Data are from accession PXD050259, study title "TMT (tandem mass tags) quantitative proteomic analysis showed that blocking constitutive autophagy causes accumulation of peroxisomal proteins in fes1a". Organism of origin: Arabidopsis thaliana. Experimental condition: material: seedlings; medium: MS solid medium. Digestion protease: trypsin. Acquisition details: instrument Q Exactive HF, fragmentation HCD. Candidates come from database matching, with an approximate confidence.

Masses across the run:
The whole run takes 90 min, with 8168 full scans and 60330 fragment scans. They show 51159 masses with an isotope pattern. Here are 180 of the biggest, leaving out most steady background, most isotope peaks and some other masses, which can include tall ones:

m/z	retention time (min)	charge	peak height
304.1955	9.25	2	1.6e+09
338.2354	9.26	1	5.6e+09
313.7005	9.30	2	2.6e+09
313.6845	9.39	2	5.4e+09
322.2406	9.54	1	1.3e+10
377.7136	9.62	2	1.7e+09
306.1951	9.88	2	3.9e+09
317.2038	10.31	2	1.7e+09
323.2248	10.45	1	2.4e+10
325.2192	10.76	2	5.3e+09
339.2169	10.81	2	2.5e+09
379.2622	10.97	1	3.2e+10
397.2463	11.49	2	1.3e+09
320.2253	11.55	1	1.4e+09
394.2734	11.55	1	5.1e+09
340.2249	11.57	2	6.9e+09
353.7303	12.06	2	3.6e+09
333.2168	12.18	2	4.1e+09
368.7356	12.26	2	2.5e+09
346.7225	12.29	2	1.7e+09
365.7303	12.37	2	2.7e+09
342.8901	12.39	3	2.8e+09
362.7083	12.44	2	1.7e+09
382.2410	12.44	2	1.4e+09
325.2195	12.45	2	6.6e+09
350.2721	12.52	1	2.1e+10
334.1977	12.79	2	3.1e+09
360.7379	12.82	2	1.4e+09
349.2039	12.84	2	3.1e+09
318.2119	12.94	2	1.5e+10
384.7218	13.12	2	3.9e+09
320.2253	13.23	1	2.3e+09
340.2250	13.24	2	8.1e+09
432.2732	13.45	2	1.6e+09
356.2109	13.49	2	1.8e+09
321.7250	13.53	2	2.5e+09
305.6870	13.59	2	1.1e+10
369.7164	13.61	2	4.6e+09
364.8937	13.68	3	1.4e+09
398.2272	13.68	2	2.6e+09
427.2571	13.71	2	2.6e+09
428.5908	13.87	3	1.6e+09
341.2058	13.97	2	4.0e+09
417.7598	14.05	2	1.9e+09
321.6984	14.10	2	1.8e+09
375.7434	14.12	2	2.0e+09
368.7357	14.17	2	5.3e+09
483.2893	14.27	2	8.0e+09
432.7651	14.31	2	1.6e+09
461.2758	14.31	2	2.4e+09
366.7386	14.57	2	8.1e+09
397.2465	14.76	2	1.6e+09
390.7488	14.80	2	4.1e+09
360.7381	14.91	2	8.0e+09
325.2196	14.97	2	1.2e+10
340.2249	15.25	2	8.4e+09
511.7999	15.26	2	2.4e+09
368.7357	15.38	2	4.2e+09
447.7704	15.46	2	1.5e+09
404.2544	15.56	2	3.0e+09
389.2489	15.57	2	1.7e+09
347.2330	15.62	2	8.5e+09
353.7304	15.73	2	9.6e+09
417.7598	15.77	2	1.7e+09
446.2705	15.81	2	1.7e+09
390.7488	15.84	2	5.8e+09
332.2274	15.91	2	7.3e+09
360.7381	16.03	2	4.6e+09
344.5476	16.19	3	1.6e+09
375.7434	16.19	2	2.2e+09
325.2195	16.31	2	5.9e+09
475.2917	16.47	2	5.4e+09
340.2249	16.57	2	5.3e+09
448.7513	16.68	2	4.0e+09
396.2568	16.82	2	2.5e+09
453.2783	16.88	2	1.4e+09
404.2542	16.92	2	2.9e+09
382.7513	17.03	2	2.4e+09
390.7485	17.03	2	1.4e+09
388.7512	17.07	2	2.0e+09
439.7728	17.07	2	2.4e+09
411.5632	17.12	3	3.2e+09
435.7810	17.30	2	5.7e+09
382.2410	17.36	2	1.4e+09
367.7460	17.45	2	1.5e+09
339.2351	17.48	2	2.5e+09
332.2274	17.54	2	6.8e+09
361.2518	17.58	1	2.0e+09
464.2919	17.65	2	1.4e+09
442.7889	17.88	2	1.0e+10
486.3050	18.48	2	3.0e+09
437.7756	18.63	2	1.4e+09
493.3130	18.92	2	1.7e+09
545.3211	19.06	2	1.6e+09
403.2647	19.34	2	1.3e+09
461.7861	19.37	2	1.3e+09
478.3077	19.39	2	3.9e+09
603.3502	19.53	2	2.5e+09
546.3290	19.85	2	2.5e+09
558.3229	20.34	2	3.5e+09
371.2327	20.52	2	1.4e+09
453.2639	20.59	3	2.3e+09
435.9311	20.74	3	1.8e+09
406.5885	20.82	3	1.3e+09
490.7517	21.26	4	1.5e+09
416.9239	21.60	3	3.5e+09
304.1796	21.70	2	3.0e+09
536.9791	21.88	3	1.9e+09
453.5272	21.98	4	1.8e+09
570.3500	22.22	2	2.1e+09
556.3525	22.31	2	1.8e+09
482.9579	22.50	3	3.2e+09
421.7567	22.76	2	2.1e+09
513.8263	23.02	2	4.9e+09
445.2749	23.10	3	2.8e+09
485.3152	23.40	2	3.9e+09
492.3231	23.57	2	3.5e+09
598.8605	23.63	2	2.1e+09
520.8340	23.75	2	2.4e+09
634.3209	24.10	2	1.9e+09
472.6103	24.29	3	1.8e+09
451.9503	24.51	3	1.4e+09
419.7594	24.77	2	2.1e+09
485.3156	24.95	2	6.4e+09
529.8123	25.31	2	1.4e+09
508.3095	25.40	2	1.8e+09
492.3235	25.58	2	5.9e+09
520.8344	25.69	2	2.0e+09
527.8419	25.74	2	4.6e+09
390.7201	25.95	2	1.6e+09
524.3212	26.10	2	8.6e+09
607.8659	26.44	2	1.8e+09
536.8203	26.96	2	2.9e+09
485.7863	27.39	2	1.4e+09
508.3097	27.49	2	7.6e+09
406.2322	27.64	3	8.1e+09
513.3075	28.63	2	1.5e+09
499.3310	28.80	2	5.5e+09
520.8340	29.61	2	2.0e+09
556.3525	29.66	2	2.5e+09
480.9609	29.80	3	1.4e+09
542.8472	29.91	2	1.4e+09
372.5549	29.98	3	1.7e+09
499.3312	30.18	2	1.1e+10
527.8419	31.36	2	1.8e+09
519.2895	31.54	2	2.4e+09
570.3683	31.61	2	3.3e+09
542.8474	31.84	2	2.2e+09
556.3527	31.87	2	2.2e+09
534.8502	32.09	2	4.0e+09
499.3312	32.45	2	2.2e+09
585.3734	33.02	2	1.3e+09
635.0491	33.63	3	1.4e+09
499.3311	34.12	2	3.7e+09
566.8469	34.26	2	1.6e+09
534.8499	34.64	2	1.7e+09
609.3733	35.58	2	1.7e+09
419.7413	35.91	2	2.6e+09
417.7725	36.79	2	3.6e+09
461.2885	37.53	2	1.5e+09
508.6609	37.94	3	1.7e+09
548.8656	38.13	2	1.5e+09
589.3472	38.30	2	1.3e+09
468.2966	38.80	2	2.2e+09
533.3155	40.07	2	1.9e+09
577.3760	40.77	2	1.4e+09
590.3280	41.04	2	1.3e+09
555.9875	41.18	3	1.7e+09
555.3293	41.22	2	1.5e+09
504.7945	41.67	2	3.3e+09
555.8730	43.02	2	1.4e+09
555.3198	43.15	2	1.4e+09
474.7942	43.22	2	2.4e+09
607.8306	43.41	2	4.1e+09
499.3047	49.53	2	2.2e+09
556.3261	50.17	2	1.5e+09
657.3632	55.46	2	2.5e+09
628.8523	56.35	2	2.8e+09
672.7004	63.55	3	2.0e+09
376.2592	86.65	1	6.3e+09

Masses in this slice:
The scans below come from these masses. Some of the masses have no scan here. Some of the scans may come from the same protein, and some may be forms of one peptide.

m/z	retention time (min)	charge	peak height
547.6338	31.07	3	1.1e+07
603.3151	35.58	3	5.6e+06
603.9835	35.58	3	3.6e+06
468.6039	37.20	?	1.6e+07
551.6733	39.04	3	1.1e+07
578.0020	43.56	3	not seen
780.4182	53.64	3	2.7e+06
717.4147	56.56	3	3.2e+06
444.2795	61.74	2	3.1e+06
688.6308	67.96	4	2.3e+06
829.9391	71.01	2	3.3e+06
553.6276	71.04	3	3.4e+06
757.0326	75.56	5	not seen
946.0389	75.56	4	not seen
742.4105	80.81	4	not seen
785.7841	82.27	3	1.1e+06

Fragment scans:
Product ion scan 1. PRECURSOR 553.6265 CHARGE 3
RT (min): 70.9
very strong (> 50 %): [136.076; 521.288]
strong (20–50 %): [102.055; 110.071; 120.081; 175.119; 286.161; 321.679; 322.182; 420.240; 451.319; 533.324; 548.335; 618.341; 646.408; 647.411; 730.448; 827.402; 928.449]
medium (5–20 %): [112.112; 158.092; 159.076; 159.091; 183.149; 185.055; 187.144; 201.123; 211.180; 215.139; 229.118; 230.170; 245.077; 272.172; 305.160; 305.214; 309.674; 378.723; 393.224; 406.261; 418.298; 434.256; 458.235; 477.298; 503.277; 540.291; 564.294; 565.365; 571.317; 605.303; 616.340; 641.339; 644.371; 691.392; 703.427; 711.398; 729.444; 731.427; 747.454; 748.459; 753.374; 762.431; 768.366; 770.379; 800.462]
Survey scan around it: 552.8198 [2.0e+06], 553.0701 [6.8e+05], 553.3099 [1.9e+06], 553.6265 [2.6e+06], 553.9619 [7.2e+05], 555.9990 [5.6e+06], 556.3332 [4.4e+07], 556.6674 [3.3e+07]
Putative IDs:
- (tmtpro)-TDPITGETFAFR (confidence 0.99)
Interpreted peaks:
- 102.055: imm E
- 120.081: imm F
- 158.092: y1-NH3
- 175.119: y1
- 305.160: y2-NH3
- 305.214: cleaved tag
- 393.224: y3
- 406.261: b1
- 503.277: b2-H2O
- 521.288: b2
- 540.291: y4
- 618.341: b3
- 641.339: y5
- 703.427: a4
- 731.427: b4
- 770.379: y6
- 827.402: y7
- 928.449: y8

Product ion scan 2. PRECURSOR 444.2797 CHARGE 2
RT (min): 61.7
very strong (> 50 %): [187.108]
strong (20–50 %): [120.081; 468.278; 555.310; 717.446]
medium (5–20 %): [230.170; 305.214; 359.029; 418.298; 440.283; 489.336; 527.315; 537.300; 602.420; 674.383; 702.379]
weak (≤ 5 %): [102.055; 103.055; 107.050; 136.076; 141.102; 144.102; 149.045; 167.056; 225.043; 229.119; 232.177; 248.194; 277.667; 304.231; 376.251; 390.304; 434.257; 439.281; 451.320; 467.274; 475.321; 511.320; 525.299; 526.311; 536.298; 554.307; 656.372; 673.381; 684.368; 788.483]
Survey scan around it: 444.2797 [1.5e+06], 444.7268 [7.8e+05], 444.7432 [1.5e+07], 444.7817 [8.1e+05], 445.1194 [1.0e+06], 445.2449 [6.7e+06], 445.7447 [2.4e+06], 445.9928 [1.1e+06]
Putative IDs: not identified

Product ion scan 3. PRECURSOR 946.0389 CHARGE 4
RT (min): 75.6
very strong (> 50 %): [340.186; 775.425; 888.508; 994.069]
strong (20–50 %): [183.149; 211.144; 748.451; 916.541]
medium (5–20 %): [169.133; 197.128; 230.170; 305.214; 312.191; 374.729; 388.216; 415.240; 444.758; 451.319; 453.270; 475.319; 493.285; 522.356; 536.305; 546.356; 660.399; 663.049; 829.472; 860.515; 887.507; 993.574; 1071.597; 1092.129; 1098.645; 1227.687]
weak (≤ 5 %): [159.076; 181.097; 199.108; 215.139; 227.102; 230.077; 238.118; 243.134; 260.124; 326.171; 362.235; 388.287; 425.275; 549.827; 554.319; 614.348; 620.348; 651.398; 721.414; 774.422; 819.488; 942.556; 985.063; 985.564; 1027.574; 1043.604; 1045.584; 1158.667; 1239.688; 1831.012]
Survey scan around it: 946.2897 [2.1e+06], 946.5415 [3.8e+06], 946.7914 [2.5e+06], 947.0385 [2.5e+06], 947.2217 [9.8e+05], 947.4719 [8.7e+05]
Putative IDs:
- (tmtpro)-GLANDLPLELIGTPVPPSK(tmtpro)DVEPAPEAK(tmtpro) isolated at M+1 (confidence 0.90)
Interpreted peaks:
- 159.076: int GT
- 169.133: int PV-CO
- 181.097: int TP-H2O
- 183.149: int LP-CO
- 197.128: int PV
- 199.108: int TP
- 211.144: int LP
- 215.139: int LE-CO
- 227.102: int EP
- 230.077: int ND
- 243.134: int LE
- 305.214: cleaved tag
- 326.171: int DLP
- 340.186: int PLE
- 362.235: b1
- 374.729: y4^2+
- 451.319: y1
- 453.270: int LPLE
- 475.319: b2
- 522.356: y2
- 546.356: b3
- 651.398: y3
- 660.399: b4
- 748.451: y4
- 775.425: b5
- 819.488: y5
- 829.472: int PPSK(tmtpro)D
- 860.515: a6
- 888.508: b6
- 916.541: y6
- 985.564: b7
- 1027.574: y7-H2O
- 1045.584: y7
- 1098.645: b8
- 1227.687: b9

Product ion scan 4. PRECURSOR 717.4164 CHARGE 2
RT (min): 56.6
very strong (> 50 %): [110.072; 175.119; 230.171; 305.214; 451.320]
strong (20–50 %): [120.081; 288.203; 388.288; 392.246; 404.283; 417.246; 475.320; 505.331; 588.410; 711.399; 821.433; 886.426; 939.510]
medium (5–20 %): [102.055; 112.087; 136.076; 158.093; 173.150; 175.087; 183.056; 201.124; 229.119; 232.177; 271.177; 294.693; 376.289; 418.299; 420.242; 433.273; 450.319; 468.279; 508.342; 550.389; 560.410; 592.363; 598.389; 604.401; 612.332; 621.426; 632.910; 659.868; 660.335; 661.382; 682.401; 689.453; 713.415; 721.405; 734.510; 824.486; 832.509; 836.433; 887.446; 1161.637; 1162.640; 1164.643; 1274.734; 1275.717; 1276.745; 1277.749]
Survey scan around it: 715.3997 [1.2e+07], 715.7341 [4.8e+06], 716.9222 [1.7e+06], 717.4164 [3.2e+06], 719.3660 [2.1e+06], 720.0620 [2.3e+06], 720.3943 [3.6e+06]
Putative IDs:
- (tmtpro)-SSLEDFK(tmtpro) (confidence 0.65)
Interpreted peaks:
- 102.055: imm E
- 120.081: imm F
- 305.214: cleaved tag
- 392.246: b1
- 451.320: y1
- 592.363: b3
- 598.389: y2
- 713.415: y3
- 721.405: b4
- 836.433: b5

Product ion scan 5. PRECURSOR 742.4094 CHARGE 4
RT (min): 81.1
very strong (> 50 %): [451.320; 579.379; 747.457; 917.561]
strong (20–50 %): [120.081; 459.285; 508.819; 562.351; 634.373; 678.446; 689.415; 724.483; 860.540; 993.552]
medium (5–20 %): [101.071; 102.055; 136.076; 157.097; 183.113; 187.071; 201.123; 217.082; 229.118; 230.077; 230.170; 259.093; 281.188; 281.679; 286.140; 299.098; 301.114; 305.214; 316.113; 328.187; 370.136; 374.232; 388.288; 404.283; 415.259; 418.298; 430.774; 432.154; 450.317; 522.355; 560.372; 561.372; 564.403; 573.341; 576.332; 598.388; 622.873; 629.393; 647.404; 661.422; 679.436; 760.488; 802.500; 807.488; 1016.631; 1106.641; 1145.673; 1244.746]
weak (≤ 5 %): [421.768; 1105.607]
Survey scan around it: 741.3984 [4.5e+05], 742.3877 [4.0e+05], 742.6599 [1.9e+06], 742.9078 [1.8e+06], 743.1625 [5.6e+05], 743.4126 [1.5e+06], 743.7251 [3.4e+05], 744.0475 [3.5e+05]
Putative IDs:
- (tmtpro)-VGSVRGREWIETIPEEIMEK(tmtpro) (confidence 0.55)
Interpreted peaks:
- 102.055: imm E
- 281.679: y2-H2O^2+
- 305.214: cleaved tag
- 404.283: b1
- 421.768: b6-H2O^2+
- 430.774: b6^2+
- 451.320: y1
- 508.819: b7^2+
- 562.351: y2-H2O
- 573.341: b8^2+
- 629.393: b4-H2O
- 647.404: b4
- 860.540: b6
- 1016.631: b7
- 1145.673: b8

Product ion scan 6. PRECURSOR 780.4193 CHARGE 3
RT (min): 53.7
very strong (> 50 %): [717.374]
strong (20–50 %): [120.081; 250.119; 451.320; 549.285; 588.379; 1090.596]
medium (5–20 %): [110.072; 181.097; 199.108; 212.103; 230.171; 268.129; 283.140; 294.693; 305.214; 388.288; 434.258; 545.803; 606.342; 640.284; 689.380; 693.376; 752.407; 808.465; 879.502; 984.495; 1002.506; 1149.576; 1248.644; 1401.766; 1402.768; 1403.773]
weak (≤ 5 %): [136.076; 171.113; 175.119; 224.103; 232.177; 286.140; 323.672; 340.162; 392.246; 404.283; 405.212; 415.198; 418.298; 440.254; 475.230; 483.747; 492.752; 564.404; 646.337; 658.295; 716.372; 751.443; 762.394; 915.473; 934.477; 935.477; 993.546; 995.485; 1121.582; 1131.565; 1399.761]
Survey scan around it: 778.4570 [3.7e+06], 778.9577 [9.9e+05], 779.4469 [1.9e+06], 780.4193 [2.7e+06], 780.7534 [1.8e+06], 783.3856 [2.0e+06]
Putative IDs: no peptide assigned

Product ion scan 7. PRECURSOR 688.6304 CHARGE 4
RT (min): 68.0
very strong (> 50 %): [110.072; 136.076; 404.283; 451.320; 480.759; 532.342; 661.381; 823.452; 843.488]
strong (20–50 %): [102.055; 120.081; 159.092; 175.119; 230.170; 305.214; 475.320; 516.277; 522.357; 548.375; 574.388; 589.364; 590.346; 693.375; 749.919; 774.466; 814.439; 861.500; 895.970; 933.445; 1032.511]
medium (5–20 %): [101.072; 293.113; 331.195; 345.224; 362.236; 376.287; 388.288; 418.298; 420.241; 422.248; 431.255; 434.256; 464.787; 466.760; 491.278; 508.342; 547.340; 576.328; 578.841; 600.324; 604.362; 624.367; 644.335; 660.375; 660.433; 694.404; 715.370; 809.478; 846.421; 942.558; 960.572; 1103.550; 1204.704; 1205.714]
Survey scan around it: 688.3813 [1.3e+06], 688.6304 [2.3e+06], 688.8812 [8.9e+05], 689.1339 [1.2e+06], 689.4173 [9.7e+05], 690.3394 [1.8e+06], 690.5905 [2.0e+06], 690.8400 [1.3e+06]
Putative IDs:
- (tmtpro)-VQELSVYEINDLDRHSPK(tmtpro) isolated at M+1 (confidence 0.99)
Interpreted peaks:
- 101.072: imm Q
- 102.055: imm E
- 110.072: imm H
- 136.076: imm Y
- 293.113: int YE
- 305.214: cleaved tag
- 376.287: a1
- 404.283: b1
- 451.320: y1
- 464.787: y5^2+
- 532.342: b2
- 548.375: y2
- 578.841: y7^2+
- 661.381: b3
- 693.375: y9^2+
- 749.919: y10^2+
- 774.466: b4
- 814.439: y11^2+
- 843.488: b5-H2O
- 861.500: b5
- 895.970: y12^2+
- 942.558: b6-H2O
- 960.572: b6

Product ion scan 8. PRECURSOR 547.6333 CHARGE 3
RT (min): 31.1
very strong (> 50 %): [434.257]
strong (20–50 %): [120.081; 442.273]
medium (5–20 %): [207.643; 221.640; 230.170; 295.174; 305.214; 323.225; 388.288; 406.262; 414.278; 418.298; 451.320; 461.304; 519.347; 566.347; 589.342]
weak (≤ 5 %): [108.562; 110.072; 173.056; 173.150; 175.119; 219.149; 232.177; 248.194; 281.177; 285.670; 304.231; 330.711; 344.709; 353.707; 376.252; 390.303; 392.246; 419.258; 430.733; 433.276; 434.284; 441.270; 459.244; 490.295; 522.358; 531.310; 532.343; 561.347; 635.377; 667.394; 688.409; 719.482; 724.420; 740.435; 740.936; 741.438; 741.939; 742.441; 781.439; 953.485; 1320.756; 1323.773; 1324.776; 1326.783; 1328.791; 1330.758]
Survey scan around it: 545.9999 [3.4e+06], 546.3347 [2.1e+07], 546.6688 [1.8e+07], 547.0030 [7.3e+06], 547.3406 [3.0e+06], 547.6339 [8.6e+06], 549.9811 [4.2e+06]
Putative IDs:
- (tmtpro)-HFVGDGGTDK(tmtpro) (confidence 0.99)
Interpreted peaks:
- 110.072: imm H
- 120.081: imm F
- 221.640: b1^2+
- 295.174: b2^2+
- 305.214: cleaved tag
- 344.709: b3^2+
- 353.707: y4-H2O^2+
- 414.278: a1
- 430.733: b5^2+
- 442.273: b1
- 451.320: y1
- 459.244: b6^2+
- 561.347: a2
- 566.347: y2
- 589.342: b2
- 667.394: y3
- 688.409: b3
- 724.420: y4
- 781.439: y5
- 953.485: y7

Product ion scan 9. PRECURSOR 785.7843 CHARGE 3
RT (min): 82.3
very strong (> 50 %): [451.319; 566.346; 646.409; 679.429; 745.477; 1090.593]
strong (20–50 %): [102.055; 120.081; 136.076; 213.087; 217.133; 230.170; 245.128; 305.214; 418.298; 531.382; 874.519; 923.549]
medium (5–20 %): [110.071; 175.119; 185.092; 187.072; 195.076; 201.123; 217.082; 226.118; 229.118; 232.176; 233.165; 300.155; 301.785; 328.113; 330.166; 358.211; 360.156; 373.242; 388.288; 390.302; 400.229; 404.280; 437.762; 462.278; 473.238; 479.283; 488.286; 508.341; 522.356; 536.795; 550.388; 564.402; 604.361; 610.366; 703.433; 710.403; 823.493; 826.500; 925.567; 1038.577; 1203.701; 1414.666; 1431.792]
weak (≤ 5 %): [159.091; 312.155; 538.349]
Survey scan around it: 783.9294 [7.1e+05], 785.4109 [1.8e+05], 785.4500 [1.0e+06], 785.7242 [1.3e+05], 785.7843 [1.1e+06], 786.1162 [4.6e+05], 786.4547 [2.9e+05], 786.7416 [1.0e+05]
Putative IDs:
- (tmtpro)-ILDVETDILDPFLDK(tmtpro) isolated at M+1 (confidence 0.99)
Interpreted peaks:
- 102.055: imm E
- 120.081: imm F
- 185.092: int DP-CO
- 201.123: int LD-CO
- 213.087: int DP
- 217.082: int TD
- 217.133: int PF-CO
- 229.118: int LD
- 245.128: int PF
- 305.214: cleaved tag
- 312.155: int VET-H2O
- 330.166: int VET
- 358.211: int PFL
- 360.156: int DPF
- 390.302: a1
- 418.298: b1
- 451.319: y1
- 462.278: y5^2+
- 473.238: int LDPF
- 531.382: b2
- 566.346: y2
- 646.409: b3
- 679.429: y3
- 745.477: b4
- 826.500: y4
- 874.519: b5
- 923.549: y5
- 1038.577: y6
- 1090.593: b7
- 1431.792: b10

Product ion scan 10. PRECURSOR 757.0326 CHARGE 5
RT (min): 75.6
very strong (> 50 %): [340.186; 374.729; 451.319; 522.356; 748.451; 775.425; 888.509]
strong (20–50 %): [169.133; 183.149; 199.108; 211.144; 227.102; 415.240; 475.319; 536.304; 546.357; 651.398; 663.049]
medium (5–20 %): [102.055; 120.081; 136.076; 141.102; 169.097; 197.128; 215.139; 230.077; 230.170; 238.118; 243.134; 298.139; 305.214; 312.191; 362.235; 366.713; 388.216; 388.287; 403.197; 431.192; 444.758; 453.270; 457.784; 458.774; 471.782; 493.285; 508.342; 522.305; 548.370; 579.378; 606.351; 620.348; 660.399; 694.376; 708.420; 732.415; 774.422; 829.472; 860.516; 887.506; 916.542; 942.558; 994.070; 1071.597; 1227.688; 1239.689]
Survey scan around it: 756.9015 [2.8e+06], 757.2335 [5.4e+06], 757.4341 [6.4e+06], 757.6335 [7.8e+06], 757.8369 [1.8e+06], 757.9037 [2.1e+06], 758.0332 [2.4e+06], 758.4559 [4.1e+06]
Putative IDs:
- (tmtpro)-GLANDLPLELIGTPVPPSK(tmtpro)DVEPAPEAK(tmtpro) isolated at M+1 (confidence 0.90)
Interpreted peaks:
- 102.055: imm E
- 141.102: int PA-CO
- 169.097: int PA
- 169.133: int PV-CO
- 183.149: int LP-CO
- 197.128: int PV
- 199.108: int TP
- 211.144: int LP
- 215.139: int LE-CO
- 227.102: int EP
- 230.077: int ND
- 243.134: int LE
- 298.139: int EPA
- 305.214: cleaved tag
- 340.186: int PLE
- 362.235: b1
- 374.729: y4^2+
- 451.319: y1
- 453.270: int LPLE
- 458.774: y6^2+
- 475.319: b2
- 522.356: y2
- 546.357: b3
- 651.398: y3
- 660.399: b4
- 732.415: int PSK(tmtpro)D
- 748.451: y4
- 775.425: b5
- 829.472: int PPSK(tmtpro)D
- 860.516: a6
- 888.509: b6
- 916.542: y6
- 1227.688: b9

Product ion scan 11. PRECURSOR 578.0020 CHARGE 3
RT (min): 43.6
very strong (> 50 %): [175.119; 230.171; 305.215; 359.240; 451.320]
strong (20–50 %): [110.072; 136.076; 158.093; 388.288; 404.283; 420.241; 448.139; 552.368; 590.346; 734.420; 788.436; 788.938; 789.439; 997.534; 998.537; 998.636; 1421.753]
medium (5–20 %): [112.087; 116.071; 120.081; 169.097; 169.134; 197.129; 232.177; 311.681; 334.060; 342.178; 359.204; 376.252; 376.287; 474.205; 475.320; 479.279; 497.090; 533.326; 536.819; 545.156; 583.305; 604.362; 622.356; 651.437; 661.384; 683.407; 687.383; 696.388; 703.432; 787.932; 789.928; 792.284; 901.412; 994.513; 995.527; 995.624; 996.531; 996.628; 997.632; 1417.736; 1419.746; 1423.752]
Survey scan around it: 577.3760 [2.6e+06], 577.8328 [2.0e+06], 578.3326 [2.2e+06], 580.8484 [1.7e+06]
Putative IDs:
- (tmtpro)-DK(tmtpro)GYVSDLAR (confidence 0.55)
Interpreted peaks:
- 112.087: imm R-NH3
- 136.076: imm Y
- 158.093: y1-NH3
- 175.119: y1
- 305.215: cleaved tag
- 359.240: y3
- 420.241: b1
- 536.819: b4^2+
- 687.383: b7^2+

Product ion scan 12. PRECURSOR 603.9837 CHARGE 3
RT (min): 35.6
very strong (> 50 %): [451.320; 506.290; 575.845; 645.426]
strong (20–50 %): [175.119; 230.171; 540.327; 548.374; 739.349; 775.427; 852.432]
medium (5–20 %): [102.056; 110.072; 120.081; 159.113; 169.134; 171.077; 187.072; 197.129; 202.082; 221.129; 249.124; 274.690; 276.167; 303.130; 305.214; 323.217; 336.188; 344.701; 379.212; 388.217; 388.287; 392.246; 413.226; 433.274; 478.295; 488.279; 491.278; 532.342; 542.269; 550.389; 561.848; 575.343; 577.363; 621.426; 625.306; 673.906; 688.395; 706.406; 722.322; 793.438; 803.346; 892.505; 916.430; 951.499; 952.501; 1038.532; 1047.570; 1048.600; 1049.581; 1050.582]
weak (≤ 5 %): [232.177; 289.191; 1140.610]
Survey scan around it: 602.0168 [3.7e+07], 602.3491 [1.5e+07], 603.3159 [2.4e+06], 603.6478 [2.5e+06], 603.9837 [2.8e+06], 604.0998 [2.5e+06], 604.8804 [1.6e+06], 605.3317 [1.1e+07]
Putative IDs:
- (tmtpro)-SNVTSVINM(ox)EHTR isolated at M+2 (confidence 0.99)
Interpreted peaks:
- 102.056: imm E
- 110.072: imm H
- 175.119: y1
- 276.167: y2
- 305.214: cleaved tag
- 392.246: b1
- 413.226: y3
- 478.295: a2
- 488.279: b2-H2O
- 506.290: b2
- 542.269: y4
- 577.363: a3
- 625.306: y5-CH4SO
- 688.395: b4-H2O
- 706.406: b4
- 739.349: y6-CH4SO
- 775.427: b5-H2O
- 793.438: b5
- 803.346: y6
- 852.432: y7-CH4SO
- 892.505: b6
- 916.430: y7
- 951.499: y8-CH4SO
- 952.501: y8-CH4SO isotope
- 1038.532: y9-CH4SO

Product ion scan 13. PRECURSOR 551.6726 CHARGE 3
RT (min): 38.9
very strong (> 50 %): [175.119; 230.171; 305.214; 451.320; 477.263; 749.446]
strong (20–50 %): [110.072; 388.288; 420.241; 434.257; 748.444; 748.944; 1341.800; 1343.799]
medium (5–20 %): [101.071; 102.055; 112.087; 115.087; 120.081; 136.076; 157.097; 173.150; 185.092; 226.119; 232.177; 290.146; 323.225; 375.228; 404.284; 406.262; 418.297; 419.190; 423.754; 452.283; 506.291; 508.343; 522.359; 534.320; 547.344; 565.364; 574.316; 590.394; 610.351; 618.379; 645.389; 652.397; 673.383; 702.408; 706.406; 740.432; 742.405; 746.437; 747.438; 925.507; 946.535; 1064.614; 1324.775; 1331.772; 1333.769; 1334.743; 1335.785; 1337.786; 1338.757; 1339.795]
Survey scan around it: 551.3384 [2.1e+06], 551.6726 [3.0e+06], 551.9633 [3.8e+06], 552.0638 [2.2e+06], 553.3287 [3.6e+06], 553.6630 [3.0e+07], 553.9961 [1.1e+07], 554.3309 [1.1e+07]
Putative IDs:
- (tmtpro)-ELAQEAVRK(tmtpro) isolated at M+1 (confidence 0.99)
Interpreted peaks:
- 101.071: imm Q
- 102.055: imm E
- 112.087: imm R-NH3
- 305.214: cleaved tag
- 406.262: a1
- 434.257: b1
- 451.320: y1
- 547.344: b2
- 618.379: b3
- 746.437: b4
- 747.438: b4 isotope

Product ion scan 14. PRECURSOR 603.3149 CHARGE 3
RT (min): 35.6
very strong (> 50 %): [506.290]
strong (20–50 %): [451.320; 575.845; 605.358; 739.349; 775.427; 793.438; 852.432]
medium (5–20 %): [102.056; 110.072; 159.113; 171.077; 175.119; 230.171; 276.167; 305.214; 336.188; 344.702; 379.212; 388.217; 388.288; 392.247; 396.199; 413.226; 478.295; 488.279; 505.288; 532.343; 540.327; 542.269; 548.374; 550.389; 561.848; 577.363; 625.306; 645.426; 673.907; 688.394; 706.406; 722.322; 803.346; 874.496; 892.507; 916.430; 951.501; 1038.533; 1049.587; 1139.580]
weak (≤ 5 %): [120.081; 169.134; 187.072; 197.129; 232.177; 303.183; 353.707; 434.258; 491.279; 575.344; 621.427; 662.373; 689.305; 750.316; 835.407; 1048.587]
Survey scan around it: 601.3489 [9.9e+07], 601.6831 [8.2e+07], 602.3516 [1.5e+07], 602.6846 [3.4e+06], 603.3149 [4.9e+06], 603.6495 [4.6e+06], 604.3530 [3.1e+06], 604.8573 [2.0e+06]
Putative IDs:
- (tmtpro)-SNVTSVINM(ox)EHTR (confidence 0.99)
Interpreted peaks:
- 102.056: imm E
- 110.072: imm H
- 175.119: y1
- 276.167: y2
- 305.214: cleaved tag
- 392.247: b1
- 396.199: y3-NH3
- 413.226: y3
- 478.295: a2
- 488.279: b2-H2O
- 506.290: b2
- 542.269: y4
- 577.363: a3
- 605.358: b3
- 625.306: y5-CH4SO
- 688.394: b4-H2O
- 689.305: y5
- 706.406: b4
- 739.349: y6-CH4SO
- 775.427: b5-H2O
- 793.438: b5
- 803.346: y6
- 852.432: y7-CH4SO
- 874.496: b6-H2O
- 892.507: b6
- 916.430: y7
- 951.501: y8-CH4SO
- 1038.533: y9-CH4SO
- 1139.580: y10-CH4SO

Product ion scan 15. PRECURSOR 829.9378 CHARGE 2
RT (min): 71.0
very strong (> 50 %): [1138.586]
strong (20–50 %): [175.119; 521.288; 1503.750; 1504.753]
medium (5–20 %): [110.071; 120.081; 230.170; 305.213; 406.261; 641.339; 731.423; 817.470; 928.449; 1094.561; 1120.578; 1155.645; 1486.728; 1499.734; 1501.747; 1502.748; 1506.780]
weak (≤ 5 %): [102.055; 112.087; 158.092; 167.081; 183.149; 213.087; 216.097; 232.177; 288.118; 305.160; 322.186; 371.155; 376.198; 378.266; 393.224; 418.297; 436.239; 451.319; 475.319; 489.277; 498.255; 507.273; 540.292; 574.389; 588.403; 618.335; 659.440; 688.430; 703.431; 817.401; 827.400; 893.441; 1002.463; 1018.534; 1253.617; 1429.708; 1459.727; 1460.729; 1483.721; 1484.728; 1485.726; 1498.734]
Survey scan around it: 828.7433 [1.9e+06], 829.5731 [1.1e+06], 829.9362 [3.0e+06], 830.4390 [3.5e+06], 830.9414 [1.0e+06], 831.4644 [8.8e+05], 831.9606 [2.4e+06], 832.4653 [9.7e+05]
The same neutral mass as scan 1, at another charge and at about the same time. The peaks in common include that scan's b3, b4, y1, y3, y4, y5, y7 and y8.
Putative IDs:
- (tmtpro)-TDPITGETFAFR (confidence 0.99)
Interpreted peaks:
- 102.055: imm E
- 112.087: imm R-NH3
- 120.081: imm F
- 158.092: y1-NH3
- 175.119: y1
- 213.087: int DP
- 288.118: int TGE
- 305.160: y2-NH3
- 305.213: cleaved tag
- 322.186: y2
- 376.198: y3-NH3
- 378.266: a1
- 393.224: y3
- 406.261: b1
- 498.255: int PITGE
- 521.288: b2
- 540.292: y4
- 618.335: b3
- 641.339: y5
- 703.431: a4
- 731.423: b4
- 827.400: y7
- 928.449: y8
- 1018.534: b7
- 1120.578: y10-H2O
- 1138.586: y10
- 1253.617: y11

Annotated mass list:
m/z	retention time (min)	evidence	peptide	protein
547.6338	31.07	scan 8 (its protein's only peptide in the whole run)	(tmtpro)-HFVGDGGTDK(tmtpro)	hypothetical protein (A0A7G2EV96) (rests on one peptide)
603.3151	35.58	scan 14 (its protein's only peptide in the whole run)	(tmtpro)-SNVTSVINM(ox)EHTR	PRMT10 (rests on one peptide)
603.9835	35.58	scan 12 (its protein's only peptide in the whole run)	(tmtpro)-SNVTSVINM(ox)EHTR isolated at M+2	PRMT10 (rests on one peptide)
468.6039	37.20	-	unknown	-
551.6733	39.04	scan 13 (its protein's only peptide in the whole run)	(tmtpro)-ELAQEAVRK(tmtpro) isolated at M+1	hypothetical protein (A0A7G2EV96) (rests on one peptide)
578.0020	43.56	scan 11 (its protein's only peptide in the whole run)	(tmtpro)-DK(tmtpro)GYVSDLAR (uncertain)	RPL5, if the peptide is right (rests on one peptide)
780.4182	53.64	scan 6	unknown	-
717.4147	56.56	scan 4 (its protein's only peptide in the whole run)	(tmtpro)-SSLEDFK(tmtpro) (uncertain)	NF-YB11, if the peptide is right (rests on one peptide)
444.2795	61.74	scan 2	unknown	-
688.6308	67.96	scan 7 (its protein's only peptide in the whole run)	(tmtpro)-VQELSVYEINDLDRHSPK(tmtpro) isolated at M+1	AOC1 (rests on one peptide)
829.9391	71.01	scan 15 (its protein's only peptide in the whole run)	(tmtpro)-TDPITGETFAFR	CCD4 (rests on one peptide)
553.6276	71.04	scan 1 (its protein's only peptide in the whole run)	(tmtpro)-TDPITGETFAFR	CCD4 (rests on one peptide)
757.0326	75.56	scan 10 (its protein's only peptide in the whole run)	(tmtpro)-GLANDLPLELIGTPVPPSK(tmtpro)DVEPAPEAK(tmtpro) isolated at M+1	AOC1 (rests on one peptide)
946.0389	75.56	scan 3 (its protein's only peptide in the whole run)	(tmtpro)-GLANDLPLELIGTPVPPSK(tmtpro)DVEPAPEAK(tmtpro) isolated at M+1	AOC1 (rests on one peptide)
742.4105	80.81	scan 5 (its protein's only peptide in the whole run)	(tmtpro)-VGSVRGREWIETIPEEIMEK(tmtpro) (uncertain)	UGT76C5, if the peptide is right (rests on one peptide)
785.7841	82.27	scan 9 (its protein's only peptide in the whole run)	(tmtpro)-ILDVETDILDPFLDK(tmtpro) isolated at M+1	UGT76C5 (rests on one peptide)

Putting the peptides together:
- Scans 3, 7 and 10: 2 peptides of Allene oxide cyclase 1, chloroplastic (AOC1, Q9LS03). These scans cover residues 82-99 and 214-241 of its 254 residues.
- Scans 8 and 13: 2 peptides of hypothetical protein (AT9943_LOCUS12928, A0A7G2EV96). These scans cover residues 798-807 and 970-978 of its 1194 residues.